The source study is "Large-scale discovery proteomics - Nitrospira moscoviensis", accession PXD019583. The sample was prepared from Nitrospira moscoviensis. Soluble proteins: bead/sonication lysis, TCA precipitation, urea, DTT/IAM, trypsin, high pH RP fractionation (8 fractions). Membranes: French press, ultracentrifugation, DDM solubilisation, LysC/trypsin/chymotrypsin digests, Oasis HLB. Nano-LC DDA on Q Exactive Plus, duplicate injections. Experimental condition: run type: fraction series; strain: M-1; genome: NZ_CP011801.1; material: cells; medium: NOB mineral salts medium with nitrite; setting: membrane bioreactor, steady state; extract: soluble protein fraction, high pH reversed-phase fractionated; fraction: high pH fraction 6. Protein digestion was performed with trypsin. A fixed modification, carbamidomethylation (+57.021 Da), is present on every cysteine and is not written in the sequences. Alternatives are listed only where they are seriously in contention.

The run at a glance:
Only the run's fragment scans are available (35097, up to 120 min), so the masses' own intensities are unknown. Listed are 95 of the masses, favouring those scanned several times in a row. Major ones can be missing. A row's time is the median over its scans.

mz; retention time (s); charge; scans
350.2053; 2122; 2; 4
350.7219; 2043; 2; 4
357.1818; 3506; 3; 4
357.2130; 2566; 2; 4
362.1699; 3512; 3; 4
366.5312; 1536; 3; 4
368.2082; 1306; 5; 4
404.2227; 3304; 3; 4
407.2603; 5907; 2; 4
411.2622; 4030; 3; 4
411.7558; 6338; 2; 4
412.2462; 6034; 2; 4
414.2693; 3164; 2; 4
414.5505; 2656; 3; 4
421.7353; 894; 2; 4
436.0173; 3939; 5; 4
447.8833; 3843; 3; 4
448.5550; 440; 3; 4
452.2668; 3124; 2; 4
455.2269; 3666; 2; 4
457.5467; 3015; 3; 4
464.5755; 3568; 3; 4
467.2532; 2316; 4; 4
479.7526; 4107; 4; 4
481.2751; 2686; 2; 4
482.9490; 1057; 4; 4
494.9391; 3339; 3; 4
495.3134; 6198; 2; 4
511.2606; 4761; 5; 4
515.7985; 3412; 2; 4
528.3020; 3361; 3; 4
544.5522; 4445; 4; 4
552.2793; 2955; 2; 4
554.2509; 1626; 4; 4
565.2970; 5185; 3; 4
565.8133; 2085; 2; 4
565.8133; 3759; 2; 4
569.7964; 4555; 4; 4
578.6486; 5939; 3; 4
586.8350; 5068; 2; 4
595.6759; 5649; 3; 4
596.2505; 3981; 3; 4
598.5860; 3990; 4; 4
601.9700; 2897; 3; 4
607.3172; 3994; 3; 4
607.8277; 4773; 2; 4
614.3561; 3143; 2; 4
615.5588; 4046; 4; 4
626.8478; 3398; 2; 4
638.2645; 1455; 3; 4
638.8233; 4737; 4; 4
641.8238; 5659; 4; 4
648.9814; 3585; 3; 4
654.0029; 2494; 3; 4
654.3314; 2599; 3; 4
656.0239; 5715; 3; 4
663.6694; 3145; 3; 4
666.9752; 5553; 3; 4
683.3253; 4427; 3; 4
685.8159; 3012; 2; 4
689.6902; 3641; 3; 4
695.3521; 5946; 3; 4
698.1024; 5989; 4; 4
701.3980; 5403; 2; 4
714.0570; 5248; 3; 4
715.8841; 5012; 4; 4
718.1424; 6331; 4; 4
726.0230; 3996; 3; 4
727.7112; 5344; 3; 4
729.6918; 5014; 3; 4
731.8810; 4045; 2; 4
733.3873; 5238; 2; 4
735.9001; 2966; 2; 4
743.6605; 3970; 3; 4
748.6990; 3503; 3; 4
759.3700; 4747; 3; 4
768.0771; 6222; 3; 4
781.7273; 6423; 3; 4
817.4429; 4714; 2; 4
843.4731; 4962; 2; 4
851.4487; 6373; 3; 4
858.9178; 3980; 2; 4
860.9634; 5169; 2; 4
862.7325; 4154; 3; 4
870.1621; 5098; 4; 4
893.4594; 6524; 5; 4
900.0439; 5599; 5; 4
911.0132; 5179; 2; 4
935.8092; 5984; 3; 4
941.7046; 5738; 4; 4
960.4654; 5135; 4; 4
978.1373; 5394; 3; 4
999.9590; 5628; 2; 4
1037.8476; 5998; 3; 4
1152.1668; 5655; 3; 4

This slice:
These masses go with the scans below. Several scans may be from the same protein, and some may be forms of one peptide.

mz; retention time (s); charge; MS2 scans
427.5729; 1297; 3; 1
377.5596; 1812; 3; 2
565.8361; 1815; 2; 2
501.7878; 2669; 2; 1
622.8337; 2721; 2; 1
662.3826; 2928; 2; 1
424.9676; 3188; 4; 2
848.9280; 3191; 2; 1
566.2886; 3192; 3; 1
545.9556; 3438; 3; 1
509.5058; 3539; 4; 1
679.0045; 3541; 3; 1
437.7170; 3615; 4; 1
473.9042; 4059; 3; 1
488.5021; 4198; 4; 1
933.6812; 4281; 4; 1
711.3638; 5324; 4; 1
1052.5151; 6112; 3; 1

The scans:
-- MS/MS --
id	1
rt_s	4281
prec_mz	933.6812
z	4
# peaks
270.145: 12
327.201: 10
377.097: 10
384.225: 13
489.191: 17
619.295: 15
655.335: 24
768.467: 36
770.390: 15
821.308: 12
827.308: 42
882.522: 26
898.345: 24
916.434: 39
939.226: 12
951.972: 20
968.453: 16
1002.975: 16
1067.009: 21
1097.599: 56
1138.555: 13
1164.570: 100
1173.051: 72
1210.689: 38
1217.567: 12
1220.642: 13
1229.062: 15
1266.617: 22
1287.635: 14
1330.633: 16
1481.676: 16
Possible sequences:
#1 SSDQAQPATWSVQPDETAPSRPNVLAVASSCTGCR isolated at M+1 | 55%
Assignments: 270.15 -> int PAT, 327.20 -> int NVL, 489.19 -> b5, 827.31 -> y7, 898.35 -> y8, 916.43 -> y17^2, 951.97 -> y18^2, 1067.01 -> y20^2, 1173.05 -> y22^2

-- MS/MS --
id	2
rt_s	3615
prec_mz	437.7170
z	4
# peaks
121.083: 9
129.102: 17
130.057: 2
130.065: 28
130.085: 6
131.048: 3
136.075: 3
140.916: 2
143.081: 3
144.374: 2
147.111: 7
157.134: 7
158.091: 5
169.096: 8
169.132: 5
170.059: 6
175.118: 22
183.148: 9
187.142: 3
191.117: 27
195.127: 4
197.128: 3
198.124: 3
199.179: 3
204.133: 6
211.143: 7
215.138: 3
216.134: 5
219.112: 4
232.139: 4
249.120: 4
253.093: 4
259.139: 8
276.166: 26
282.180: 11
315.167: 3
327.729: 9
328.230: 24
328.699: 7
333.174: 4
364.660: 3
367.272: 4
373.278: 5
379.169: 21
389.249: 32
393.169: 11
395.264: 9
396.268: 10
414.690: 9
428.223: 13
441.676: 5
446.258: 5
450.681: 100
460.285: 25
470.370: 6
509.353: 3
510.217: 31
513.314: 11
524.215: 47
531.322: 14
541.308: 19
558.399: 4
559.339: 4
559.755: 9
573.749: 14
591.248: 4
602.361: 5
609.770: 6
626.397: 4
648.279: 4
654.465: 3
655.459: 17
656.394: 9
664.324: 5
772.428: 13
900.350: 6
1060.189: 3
Possible sequences:
#1 GDRFDGHDFVAAALTR | 99%
Assignments: 143.08 -> int AA, 158.09 -> y1-NH3, 175.12 -> y1, 187.14 -> int LT-CO, 195.13 -> y3^2, 197.13 -> int LT-H2O, 215.14 -> int LT, 253.09 -> int HD, 259.14 -> y2-NH3, 276.17 -> y2, 389.25 -> y3, 393.17 -> b7^2, 441.68 -> b8-H2O^2, 450.68 -> b8^2, 460.29 -> y4, 513.31 -> y5-H2O, 524.22 -> b9^2, 531.32 -> y5, 573.75 -> b10^2, 591.25 -> b5, 602.36 -> y6, 900.35 -> b8

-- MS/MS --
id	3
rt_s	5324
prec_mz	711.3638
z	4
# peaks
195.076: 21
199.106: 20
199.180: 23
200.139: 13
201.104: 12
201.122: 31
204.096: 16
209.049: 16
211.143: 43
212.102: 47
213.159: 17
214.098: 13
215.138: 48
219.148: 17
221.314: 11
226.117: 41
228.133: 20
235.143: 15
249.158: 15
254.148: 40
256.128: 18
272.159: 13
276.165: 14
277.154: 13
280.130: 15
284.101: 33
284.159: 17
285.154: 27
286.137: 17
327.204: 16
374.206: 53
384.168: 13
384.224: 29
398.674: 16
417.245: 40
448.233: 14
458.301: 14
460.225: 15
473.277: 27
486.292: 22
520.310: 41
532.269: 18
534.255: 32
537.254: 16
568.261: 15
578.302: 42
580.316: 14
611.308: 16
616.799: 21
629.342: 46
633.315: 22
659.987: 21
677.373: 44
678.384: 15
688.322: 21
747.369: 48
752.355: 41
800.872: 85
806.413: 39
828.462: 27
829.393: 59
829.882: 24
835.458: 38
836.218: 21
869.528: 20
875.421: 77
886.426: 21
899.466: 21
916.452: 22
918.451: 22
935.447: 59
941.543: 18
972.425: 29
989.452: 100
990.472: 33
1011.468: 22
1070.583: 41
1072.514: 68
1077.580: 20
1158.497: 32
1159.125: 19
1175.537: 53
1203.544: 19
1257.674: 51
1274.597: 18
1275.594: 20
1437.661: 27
Possible sequences:
#1 KIAVLGDMLELGPGAATMHEEVGGFAAR isolated at M+2 | 90%
Assignments: 212.10 -> int GPG, 226.12 -> int PGA, 286.14 -> int LGD, 534.26 -> y16^3, 578.30 -> y6, 677.37 -> y7, 688.32 -> y13^2, 752.36 -> y15^2, 800.87 -> y16^2, 806.41 -> y8, 828.46 -> b8, 829.39 -> y17^2, 935.45 -> y9, 941.54 -> b9, 1070.58 -> b10, 1072.51 -> y10, 1203.54 -> y11

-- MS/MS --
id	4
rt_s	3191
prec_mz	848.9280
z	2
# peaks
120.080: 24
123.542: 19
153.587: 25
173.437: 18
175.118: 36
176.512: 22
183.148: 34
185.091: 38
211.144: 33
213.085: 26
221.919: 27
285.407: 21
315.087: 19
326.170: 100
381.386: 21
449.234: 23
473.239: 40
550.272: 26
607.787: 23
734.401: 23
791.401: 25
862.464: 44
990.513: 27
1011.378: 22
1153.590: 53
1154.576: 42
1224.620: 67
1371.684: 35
Possible sequences:
#1 DPLFAYQQLATHHR | 99%
Assignments: 120.08 -> immonium F, 175.12 -> y1, 183.15 -> int PL-CO, 185.09 -> a2, 211.14 -> int PL, 213.09 -> b2, 326.17 -> b3, 449.23 -> y3, 473.24 -> b4, 734.40 -> y6, 862.46 -> y7, 990.51 -> y8, 1153.59 -> y9, 1224.62 -> y10, 1371.68 -> y11

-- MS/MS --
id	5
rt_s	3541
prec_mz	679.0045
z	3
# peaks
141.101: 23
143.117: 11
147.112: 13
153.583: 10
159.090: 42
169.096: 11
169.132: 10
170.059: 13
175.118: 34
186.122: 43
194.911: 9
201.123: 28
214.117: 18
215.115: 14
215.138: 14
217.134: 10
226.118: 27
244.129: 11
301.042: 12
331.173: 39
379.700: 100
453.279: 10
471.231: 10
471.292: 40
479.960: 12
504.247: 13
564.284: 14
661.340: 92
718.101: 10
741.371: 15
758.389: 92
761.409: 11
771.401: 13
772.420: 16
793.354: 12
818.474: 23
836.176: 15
Possible sequences:
#1 WTFDKDEINKPPAGFGGR | 90%
Assignments: 141.10 -> int PA-CO, 159.09 -> immonium W, 169.10 -> int PA, 175.12 -> y1, 215.12 -> y2-NH3, 226.12 -> int PAG, 244.13 -> int DK, 331.17 -> y7^2, 379.70 -> y8^2, 453.28 -> int INKP, 564.28 -> y6, 661.34 -> y7, 741.37 -> y8-NH3, 758.39 -> y8, 793.35 -> b6

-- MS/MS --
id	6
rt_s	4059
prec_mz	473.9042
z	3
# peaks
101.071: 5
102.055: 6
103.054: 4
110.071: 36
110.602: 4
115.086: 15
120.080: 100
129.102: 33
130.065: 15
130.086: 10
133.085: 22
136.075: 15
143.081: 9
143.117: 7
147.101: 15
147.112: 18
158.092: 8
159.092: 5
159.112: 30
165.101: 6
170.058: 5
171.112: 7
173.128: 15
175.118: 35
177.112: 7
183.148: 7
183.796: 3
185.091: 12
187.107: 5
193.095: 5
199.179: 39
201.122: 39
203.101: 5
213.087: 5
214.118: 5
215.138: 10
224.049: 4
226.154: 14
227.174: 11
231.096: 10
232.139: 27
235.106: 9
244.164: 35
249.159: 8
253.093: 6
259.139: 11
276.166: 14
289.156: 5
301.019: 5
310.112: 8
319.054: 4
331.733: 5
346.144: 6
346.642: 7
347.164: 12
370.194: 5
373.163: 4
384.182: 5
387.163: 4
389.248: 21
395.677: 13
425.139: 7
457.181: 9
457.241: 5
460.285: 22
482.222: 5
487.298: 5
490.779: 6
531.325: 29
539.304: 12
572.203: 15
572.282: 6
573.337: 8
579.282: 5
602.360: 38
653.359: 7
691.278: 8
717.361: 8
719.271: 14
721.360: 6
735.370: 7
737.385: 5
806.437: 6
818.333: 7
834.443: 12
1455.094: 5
Relative to scan 2, the neutral mass is about 328.15 Da lighter. Recurring here: that scan's y1, y2, y3, y4, y5 and y6. Moved by the same mass: that scan's b8 to 572.20 (b5 here).
Possible sequences:
#1 FDGHDFVAAALTR | 99%
Assignments: 110.07 -> immonium H, 120.08 -> immonium F, 158.09 -> y1-NH3, 175.12 -> y1, 214.12 -> int AAA, 235.11 -> a2, 259.14 -> y2-NH3, 276.17 -> y2, 310.11 -> int DGH, 389.25 -> y3, 425.14 -> int DGHD, 457.18 -> b4, 460.29 -> y4, 531.33 -> y5, 572.20 -> b5, 602.36 -> y6, 691.28 -> a6, 719.27 -> b6, 818.33 -> b7
Likely interfering peptide: EVHGGVVGLLLDGR/3 at m/z 474.27, with 232.14 -> y2, 347.16 -> y3, 573.34 -> y5, 579.28 -> b6, 735.37 -> b8

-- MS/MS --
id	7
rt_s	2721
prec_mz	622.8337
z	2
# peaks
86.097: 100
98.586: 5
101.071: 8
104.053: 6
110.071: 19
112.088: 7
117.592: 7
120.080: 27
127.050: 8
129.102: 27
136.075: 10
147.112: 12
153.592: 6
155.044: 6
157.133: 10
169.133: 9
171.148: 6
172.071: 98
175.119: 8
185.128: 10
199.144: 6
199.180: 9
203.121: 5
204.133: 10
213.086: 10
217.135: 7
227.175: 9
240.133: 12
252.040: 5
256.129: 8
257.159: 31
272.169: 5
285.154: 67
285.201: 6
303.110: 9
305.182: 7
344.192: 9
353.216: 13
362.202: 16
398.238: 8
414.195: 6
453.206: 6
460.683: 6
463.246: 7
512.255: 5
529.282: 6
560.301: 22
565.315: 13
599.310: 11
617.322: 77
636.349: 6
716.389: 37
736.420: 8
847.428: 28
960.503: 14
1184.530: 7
Possible sequences:
#1 GNILMVGPTGTGK | 99%
Assignments: 86.10 -> immonium L/I, 104.05 -> immonium M, 129.10 -> y1-H2O, 147.11 -> y1, 155.04 -> b2-NH3, 172.07 -> b2, 199.18 -> int IL-CO, 204.13 -> y2, 227.18 -> int IL, 256.13 -> int GPT, 257.16 -> a3, 285.15 -> b3, 305.18 -> y3, 344.19 -> y4-H2O, 362.20 -> y4, 398.24 -> b4, 414.20 -> int PTGTG, 463.25 -> y5, 512.26 -> b5-NH3, 529.28 -> b5, 560.30 -> y6, 599.31 -> y7-H2O, 617.32 -> y7, 716.39 -> y8, 847.43 -> y9

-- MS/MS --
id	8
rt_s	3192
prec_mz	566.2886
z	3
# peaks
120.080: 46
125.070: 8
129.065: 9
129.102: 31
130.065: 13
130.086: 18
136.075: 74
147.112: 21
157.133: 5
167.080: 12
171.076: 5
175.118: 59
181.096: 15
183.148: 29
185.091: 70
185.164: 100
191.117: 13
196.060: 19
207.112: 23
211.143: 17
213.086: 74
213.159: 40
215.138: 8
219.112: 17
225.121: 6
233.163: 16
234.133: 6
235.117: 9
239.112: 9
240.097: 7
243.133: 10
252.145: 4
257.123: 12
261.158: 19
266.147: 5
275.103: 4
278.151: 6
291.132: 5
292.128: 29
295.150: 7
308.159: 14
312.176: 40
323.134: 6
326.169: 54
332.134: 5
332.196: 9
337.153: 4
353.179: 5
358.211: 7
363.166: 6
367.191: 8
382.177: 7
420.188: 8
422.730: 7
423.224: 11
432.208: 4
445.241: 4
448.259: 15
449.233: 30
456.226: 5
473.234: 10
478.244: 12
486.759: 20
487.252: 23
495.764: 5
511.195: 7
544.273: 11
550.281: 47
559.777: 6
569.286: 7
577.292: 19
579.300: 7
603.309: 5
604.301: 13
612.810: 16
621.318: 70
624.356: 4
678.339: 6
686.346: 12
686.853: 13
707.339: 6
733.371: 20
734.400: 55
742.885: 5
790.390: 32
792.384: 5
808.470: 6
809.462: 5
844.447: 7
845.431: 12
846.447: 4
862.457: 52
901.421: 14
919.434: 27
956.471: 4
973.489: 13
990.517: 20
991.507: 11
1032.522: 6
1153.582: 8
Same neutral mass as scan 4, in a different charge state and at about the same time. The peaks in common include that scan's b3, b4, y1, y3, y6, y7, y8 and y9.
Possible sequences:
#1 DPLFAYQQLATHHR | 99%
Assignments: 120.08 -> immonium F, 136.08 -> immonium Y, 175.12 -> y1, 183.15 -> int PL-CO, 185.09 -> a2, 191.12 -> int FA-CO, 211.14 -> int PL, 213.09 -> b2, 219.11 -> int FA, 225.12 -> y3^2, 233.16 -> int LF-CO, 239.11 -> int TH, 257.12 -> int QQ, 261.16 -> int LF, 292.13 -> int YQ, 295.15 -> y2-NH3, 308.16 -> b3-H2O, 312.18 -> y2, 326.17 -> b3, 332.20 -> int LFA, 358.21 -> int PLF, 363.17 -> int AYQ, 382.18 -> int FAY, 420.19 -> int YQQ, 422.73 -> y7-H2O^2, 423.22 -> y7-NH3^2, 432.21 -> y3-NH3, 445.24 -> a4, 449.23 -> y3, 473.23 -> b4, 486.76 -> y8-H2O^2, 487.25 -> y8-NH3^2, 495.76 -> y8^2, 544.27 -> b5, 550.28 -> y4, 577.29 -> y9^2, 603.31 -> y5-H2O, 612.81 -> y10^2, 621.32 -> y5, 686.35 -> y11^2, 686.85 -> y11^2 iso1, 707.34 -> b6, 734.40 -> y6, 742.89 -> y12^2, 844.45 -> y7-H2O, 845.43 -> y7-NH3, 862.46 -> y7, 973.49 -> y8-NH3, 990.52 -> y8, 1153.58 -> y9
Likely interfering peptide: VLEGPGMGLMK/2 at m/z 566.30, with 147.11 -> y1, 213.16 -> b2, 278.15 -> y2, 448.26 -> y4, 579.30 -> y5, 733.37 -> y7, 790.39 -> y8, 919.43 -> y9, 1032.52 -> y10

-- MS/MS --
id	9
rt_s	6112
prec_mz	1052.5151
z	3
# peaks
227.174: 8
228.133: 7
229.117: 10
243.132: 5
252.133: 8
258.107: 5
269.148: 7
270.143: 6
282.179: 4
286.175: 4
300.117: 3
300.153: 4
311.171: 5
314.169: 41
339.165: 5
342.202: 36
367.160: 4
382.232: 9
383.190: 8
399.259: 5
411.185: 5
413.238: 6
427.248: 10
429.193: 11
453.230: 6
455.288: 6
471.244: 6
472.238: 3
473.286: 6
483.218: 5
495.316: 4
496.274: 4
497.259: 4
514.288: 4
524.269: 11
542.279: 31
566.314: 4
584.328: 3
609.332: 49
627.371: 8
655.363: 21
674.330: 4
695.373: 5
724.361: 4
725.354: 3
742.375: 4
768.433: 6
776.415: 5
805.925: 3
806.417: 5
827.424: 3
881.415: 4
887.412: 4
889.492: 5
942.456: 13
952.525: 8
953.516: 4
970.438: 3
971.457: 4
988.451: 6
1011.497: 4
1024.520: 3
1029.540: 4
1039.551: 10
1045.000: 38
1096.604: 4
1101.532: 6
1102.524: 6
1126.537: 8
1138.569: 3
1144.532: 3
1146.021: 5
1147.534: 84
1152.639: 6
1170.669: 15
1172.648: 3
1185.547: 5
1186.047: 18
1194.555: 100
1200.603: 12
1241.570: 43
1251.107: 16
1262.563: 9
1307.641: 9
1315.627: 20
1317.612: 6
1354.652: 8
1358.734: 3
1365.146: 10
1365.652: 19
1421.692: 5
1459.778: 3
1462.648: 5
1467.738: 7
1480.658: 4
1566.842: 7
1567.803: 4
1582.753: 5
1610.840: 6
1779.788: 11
Possible sequences:
#1 AELLDLLPSDGTAVLNRDDPYYDYLASR | 90%
Assignments: 227.17 -> int LL, 228.13 -> int LN, 229.12 -> int LD, 243.13 -> int EL, 286.18 -> a3, 300.12 -> int PSD, 314.17 -> b3, 342.20 -> int LLD, 399.26 -> a4, 427.25 -> b4, 471.24 -> int ELLD, 514.29 -> a5, 524.27 -> b5-H2O, 542.28 -> b5, 609.33 -> y5, 627.37 -> a6, 655.36 -> b6, 724.36 -> y6, 887.41 -> y7, 952.53 -> b9, 1045.00 -> y18^2, 1102.52 -> y19^2, 1126.54 -> b21-NH3^2, 1146.02 -> y20^2, 1147.53 -> y9, 1185.55 -> y21-H2O^2, 1186.05 -> y21-NH3^2, 1194.56 -> y21^2, 1251.11 -> y22^2, 1262.56 -> y10, 1307.64 -> y23^2, 1365.15 -> y24^2, 1365.65 -> y24^2 iso1, 1421.69 -> y25^2

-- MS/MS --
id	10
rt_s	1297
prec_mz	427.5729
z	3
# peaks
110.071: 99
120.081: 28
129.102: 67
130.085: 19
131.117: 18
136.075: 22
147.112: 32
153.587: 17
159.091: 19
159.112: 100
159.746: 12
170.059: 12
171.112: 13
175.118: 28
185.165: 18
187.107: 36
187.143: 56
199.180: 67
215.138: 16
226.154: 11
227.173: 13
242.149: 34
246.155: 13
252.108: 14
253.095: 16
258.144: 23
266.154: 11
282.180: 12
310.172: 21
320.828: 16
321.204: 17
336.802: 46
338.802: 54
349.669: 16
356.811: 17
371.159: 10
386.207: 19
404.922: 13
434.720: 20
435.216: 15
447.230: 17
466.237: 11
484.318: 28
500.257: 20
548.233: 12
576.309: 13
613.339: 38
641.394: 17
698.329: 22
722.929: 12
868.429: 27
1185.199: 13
Possible sequences:
#1 ILSVAVHNHYK | 99%
Assignments: 110.07 -> immonium H, 129.10 -> y1-H2O, 130.09 -> y1-NH3, 136.08 -> immonium Y, 147.11 -> y1, 199.18 -> a2, 227.17 -> b2, 258.14 -> int SVA, 310.17 -> y2, 349.67 -> y5^2, 434.72 -> y7^2, 447.23 -> y3, 698.33 -> y5, 868.43 -> y7

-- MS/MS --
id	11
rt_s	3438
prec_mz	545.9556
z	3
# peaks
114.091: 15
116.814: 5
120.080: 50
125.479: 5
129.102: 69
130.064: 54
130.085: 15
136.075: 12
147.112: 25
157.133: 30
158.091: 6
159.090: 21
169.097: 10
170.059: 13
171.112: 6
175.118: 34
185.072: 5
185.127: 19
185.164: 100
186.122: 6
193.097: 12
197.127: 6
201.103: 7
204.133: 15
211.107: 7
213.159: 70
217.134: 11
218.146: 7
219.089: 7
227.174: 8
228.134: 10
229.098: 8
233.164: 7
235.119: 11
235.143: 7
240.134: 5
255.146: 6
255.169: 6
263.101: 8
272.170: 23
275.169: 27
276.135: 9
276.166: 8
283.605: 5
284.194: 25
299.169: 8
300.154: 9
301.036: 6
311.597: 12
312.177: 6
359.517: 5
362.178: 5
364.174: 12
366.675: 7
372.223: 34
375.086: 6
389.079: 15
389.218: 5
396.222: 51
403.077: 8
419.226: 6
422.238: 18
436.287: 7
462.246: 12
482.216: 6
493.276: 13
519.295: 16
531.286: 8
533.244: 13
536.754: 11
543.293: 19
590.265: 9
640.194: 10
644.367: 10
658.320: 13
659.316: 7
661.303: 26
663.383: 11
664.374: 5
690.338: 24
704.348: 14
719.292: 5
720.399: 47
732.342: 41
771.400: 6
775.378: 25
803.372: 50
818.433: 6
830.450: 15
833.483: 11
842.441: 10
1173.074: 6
Possible sequences:
#1 FRGGDGAAAIGGIAFGAK | 99%
Assignments: 120.08 -> immonium F, 129.10 -> y1-H2O, 130.09 -> y1-NH3, 147.11 -> y1, 201.10 -> b4-NH3^2, 218.15 -> y2, 228.13 -> int IGG, 275.17 -> y3, 276.14 -> int AFG, 299.17 -> int AIGG, 366.68 -> b8^2, 389.22 -> int GIAF, 422.24 -> y4, 493.28 -> y5, 533.24 -> b5, 590.27 -> b6, 661.30 -> b7, 663.38 -> y7, 704.35 -> a8, 720.40 -> y8, 732.34 -> b8, 775.38 -> a9, 803.37 -> b9, 818.43 -> prec^2, 833.48 -> y9

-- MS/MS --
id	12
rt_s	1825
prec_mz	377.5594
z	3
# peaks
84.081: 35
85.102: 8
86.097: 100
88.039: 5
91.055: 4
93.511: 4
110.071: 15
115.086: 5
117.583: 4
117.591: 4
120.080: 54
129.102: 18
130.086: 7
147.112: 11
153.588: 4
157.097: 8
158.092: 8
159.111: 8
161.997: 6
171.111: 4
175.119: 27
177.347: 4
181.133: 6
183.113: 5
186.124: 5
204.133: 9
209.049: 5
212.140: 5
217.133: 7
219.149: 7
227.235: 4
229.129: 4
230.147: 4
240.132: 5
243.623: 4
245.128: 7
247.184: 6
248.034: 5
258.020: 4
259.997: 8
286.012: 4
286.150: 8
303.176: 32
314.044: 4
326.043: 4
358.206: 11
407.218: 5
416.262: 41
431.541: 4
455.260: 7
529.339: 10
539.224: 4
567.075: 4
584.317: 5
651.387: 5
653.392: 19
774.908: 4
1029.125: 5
Possible sequences:
#1 KTQPFILGAR | 99%
Assignments: 84.08 -> immonium K-NH3, 86.10 -> immonium L/I, 120.08 -> immonium F, 158.09 -> y1-NH3, 171.11 -> int LG, 175.12 -> y1, 212.14 -> b2-H2O, 217.13 -> int PF-CO, 229.13 -> y2-NH3, 230.15 -> b2, 245.13 -> int PF, 286.15 -> y3-NH3, 303.18 -> y3, 358.21 -> b3, 416.26 -> y4, 455.26 -> b4, 529.34 -> y5, 584.32 -> b5-H2O

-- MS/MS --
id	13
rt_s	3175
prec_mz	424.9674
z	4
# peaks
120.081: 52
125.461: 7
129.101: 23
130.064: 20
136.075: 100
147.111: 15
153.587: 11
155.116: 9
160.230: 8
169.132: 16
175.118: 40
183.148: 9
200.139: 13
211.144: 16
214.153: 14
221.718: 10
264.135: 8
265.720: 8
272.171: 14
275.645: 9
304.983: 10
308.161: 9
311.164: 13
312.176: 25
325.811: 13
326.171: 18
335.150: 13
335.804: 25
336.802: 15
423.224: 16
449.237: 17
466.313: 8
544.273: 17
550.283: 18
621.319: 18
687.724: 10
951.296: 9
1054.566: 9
Same neutral mass as scan 4, at another charge and at about the same time. Recurring here: scan 4's b3, y1 and y3.
Possible sequences:
#1 DPLFAYQQLATHHR | 99%
Assignments: 120.08 -> immonium F, 136.08 -> immonium Y, 175.12 -> y1, 183.15 -> int PL-CO, 211.14 -> int PL, 275.65 -> y4^2, 308.16 -> b3-H2O, 311.16 -> y5^2, 312.18 -> y2, 326.17 -> b3, 423.22 -> y7-NH3^2, 449.24 -> y3, 544.27 -> b5, 550.28 -> y4, 621.32 -> y5

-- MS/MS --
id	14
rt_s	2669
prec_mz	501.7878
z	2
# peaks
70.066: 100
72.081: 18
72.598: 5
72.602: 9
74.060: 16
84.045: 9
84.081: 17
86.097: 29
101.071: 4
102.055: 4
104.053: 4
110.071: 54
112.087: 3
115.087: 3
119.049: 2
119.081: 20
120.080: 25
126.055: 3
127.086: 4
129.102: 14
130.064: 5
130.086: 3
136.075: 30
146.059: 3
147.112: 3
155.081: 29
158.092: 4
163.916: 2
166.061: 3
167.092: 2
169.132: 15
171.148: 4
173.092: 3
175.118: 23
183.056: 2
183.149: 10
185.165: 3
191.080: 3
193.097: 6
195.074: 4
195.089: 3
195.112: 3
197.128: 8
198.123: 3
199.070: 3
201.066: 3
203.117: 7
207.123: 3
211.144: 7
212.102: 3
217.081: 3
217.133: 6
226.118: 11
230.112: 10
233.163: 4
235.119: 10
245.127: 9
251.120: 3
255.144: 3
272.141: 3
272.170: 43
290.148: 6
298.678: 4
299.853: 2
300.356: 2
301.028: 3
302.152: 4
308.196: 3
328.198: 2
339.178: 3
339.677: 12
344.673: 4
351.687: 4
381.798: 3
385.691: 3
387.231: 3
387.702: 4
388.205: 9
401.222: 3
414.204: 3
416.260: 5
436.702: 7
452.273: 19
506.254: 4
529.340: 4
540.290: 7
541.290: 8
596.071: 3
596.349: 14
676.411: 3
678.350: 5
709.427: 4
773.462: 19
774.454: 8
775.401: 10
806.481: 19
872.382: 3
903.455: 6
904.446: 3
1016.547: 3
Compared with scan 12, the neutral mass is about 128.10 Da lighter. The peaks in common include that scan's y1, y4 and y5. Shifted by that mass: that scan's b3 to 230.11 (b2 here).
Possible sequences:
#1 TQPFILGAR | 99%
Assignments: 70.07 -> immonium P, 74.06 -> a1, 84.05 -> immonium Q-NH3, 86.10 -> immonium L/I, 101.07 -> immonium Q, 112.09 -> immonium R-NH3, 120.08 -> immonium F, 158.09 -> y1-NH3, 175.12 -> y1, 212.10 -> b2-H2O, 230.11 -> b2, 387.23 -> y7^2, 416.26 -> y4, 529.34 -> y5, 676.41 -> y6, 773.46 -> y7

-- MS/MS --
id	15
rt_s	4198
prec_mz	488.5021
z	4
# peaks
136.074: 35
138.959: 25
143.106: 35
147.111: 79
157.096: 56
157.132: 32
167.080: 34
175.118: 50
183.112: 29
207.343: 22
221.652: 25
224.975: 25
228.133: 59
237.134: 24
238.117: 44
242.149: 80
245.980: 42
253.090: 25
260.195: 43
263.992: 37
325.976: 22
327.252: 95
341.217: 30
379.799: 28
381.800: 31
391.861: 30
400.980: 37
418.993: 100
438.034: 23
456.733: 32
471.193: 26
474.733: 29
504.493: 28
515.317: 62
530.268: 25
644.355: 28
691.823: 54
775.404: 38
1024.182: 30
Possible sequences:
#1 GAVGAIVHDAFHMEPSALK isolated at M+1 | 99%
Assignments: 147.11 -> y1, 228.13 -> b3, 242.15 -> int GAI, 260.20 -> y2, 341.22 -> int VGAI, 456.73 -> y8^2, 471.19 -> int HDAF, 515.32 -> y5, 530.27 -> y9^2, 644.36 -> y6, 691.82 -> y12^2, 775.40 -> y7

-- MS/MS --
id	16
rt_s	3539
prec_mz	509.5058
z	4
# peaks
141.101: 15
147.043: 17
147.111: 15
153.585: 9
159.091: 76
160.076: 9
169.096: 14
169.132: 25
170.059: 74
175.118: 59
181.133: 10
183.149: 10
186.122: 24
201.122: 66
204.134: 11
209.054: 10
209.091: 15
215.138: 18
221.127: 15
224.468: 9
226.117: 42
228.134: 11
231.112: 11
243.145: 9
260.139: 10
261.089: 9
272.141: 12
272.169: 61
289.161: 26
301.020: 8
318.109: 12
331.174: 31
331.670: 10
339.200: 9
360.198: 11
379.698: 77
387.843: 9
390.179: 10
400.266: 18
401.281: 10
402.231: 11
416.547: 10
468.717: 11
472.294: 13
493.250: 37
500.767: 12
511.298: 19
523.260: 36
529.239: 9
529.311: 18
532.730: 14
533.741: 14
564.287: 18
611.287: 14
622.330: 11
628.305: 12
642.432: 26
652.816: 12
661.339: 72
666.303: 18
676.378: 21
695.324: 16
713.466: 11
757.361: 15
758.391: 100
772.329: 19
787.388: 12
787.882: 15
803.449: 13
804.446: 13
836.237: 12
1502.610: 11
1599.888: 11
The same neutral mass as scan 5, at another charge and at about the same time. Recurring here: scan 5's y1, y6, y7, y7^2, y8 and y8^2.
Possible sequences:
#1 WTFDKDEINKPPAGFGGR | 90%
Assignments: 159.09 -> immonium W, 175.12 -> y1, 226.12 -> int PAG, 260.14 -> a2, 289.16 -> y3, 331.17 -> y7^2, 379.70 -> y8^2, 493.25 -> y5, 500.77 -> y10^2, 564.29 -> y6, 661.34 -> y7, 758.39 -> y8
Likely interfering peptide: M[Oxidation]KDYFAMVYANR/3 at m/z 508.90, with 360.20 -> y3, 523.26 -> y4, 622.33 -> y5, 772.33 -> b6

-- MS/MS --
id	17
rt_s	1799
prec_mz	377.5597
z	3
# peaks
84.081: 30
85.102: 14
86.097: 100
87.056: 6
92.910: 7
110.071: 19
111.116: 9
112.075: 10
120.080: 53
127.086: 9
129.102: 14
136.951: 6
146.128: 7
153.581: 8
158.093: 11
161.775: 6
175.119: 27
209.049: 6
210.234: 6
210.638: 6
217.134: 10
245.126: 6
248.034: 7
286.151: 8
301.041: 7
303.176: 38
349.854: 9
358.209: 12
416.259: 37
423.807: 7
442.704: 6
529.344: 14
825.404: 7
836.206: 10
Same precursor as scan 12 and at about the same time. Shared peaks include scan 12's b3, y1, y3, y4 and y5.
Possible sequences:
#1 KTQPFILGAR | 99%
Assignments: 84.08 -> immonium K-NH3, 86.10 -> immonium L/I, 120.08 -> immonium F, 158.09 -> y1-NH3, 175.12 -> y1, 217.13 -> int PF-CO, 245.13 -> int PF, 286.15 -> y3-NH3, 303.18 -> y3, 358.21 -> b3, 416.26 -> y4, 529.34 -> y5

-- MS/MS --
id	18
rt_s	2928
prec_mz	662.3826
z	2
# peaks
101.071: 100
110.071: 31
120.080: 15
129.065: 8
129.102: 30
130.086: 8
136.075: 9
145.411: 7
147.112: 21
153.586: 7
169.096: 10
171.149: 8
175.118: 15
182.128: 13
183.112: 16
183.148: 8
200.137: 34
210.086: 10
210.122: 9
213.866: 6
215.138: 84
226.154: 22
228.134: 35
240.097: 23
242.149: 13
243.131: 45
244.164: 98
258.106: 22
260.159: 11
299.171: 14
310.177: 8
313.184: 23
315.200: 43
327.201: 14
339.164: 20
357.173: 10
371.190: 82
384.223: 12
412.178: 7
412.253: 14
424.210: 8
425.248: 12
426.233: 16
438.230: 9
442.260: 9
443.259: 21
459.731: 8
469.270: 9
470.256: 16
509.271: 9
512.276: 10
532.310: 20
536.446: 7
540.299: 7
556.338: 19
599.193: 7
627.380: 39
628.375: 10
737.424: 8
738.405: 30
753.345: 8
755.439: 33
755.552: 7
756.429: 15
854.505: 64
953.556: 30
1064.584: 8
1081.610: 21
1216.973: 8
Possible sequences:
#1 LEQVVQALQAPK | 99%
Assignments: 101.07 -> immonium Q, 129.10 -> y1-H2O, 130.09 -> y1-NH3, 147.11 -> y1, 169.10 -> int AP, 200.14 -> int QV-CO, 215.14 -> a2, 226.15 -> y2-H2O, 228.13 -> int QV, 240.10 -> int EQ-H2O, 242.15 -> int LQ, 243.13 -> b2, 244.16 -> y2, 258.11 -> int EQ, 299.17 -> int VQA, 313.18 -> int QAL, 315.20 -> y3, 327.20 -> int QVV, 339.16 -> int EQV-H2O, 357.17 -> int EQV, 371.19 -> b3, 384.22 -> int ALQA, 412.25 -> int VQAL, 425.25 -> y4-H2O, 426.23 -> y4-NH3, 442.26 -> a4, 443.26 -> y4, 470.26 -> b4, 556.34 -> y5, 627.38 -> y6, 738.41 -> y7-NH3, 755.44 -> y7, 854.51 -> y8

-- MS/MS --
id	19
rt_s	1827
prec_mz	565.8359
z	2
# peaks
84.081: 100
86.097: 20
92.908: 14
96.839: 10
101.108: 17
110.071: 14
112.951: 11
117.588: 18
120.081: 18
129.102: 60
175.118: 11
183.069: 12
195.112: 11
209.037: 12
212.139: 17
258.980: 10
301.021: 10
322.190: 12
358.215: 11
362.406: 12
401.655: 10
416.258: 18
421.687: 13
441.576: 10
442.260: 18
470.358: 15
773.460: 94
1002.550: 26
The same neutral mass as scan 17, at another charge and at about the same time. The peaks in common include scan 17's b3, y1 and y4.
Possible sequences:
#1 KTQPFILGAR | 90%
Assignments: 84.08 -> immonium K-NH3, 86.10 -> immonium L/I, 101.11 -> a1, 120.08 -> immonium F, 175.12 -> y1, 212.14 -> b2-H2O, 358.22 -> b3, 416.26 -> y4, 773.46 -> y7

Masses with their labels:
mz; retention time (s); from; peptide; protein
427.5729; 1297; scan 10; ILSVAVHNHYK; clpX
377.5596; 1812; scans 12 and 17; KTQPFILGAR; murF
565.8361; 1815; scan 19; KTQPFILGAR; murF
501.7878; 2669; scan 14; TQPFILGAR; murF
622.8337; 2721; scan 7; GNILMVGPTGTGK; clpX
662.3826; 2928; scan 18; LEQVVQALQAPK; murF
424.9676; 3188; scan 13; DPLFAYQQLATHHR; murF
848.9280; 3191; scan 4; DPLFAYQQLATHHR; murF
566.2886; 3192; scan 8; DPLFAYQQLATHHR; murF
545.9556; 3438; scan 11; FRGGDGAAAIGGIAFGAK; 3-keto-disaccharide hydrolase domain-containing protein (A0A0K2GG87)
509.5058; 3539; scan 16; WTFDKDEINKPPAGFGGR; 3-keto-disaccharide hydrolase domain-containing protein (A0A0K2GG87)
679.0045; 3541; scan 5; WTFDKDEINKPPAGFGGR; 3-keto-disaccharide hydrolase domain-containing protein (A0A0K2GG87)
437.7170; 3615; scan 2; GDRFDGHDFVAAALTR; murF
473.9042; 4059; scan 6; FDGHDFVAAALTR; murF
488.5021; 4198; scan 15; GAVGAIVHDAFHMEPSALK isolated at M+1; murF
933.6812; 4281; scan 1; SSDQAQPATWSVQPDETAPSRPNVLAVASSCTGCR isolated at M+1 (uncertain); 3-keto-disaccharide hydrolase domain-containing protein (A0A0K2GG87), if the peptide is right
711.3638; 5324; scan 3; KIAVLGDMLELGPGAATMHEEVGGFAAR isolated at M+2; murF
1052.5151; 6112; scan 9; AELLDLLPSDGTAVLNRDDPYYDYLASR; murF

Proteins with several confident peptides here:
- Scans 2, 3, 4, 6, 8, 9, 12, 13, 14, 15, 17, 18 and 19: 9 peptides of UDP-N-acetylmuramoyl-tripeptide--D-alanyl-D-alanine ligase (murF, A0A0K2G873). These scans cover residues 51-85, 90-113, 221-248, 374-401 and 463-474 of its 481 residues.
- Scans 5, 11 and 16: 2 peptides of 3-keto-disaccharide hydrolase domain-containing protein (NITMOv2_3573, A0A0K2GG87). These scans cover residues 43-60 and 114-131 of its 243 residues. Scan 1 may belong here too.
- Scans 7 and 10: 2 peptides of ATP-dependent Clp protease ATP-binding subunit ClpX (clpX, A0A0K2G6R0). These scans cover residues 84-94 and 111-123 of its 418 residues.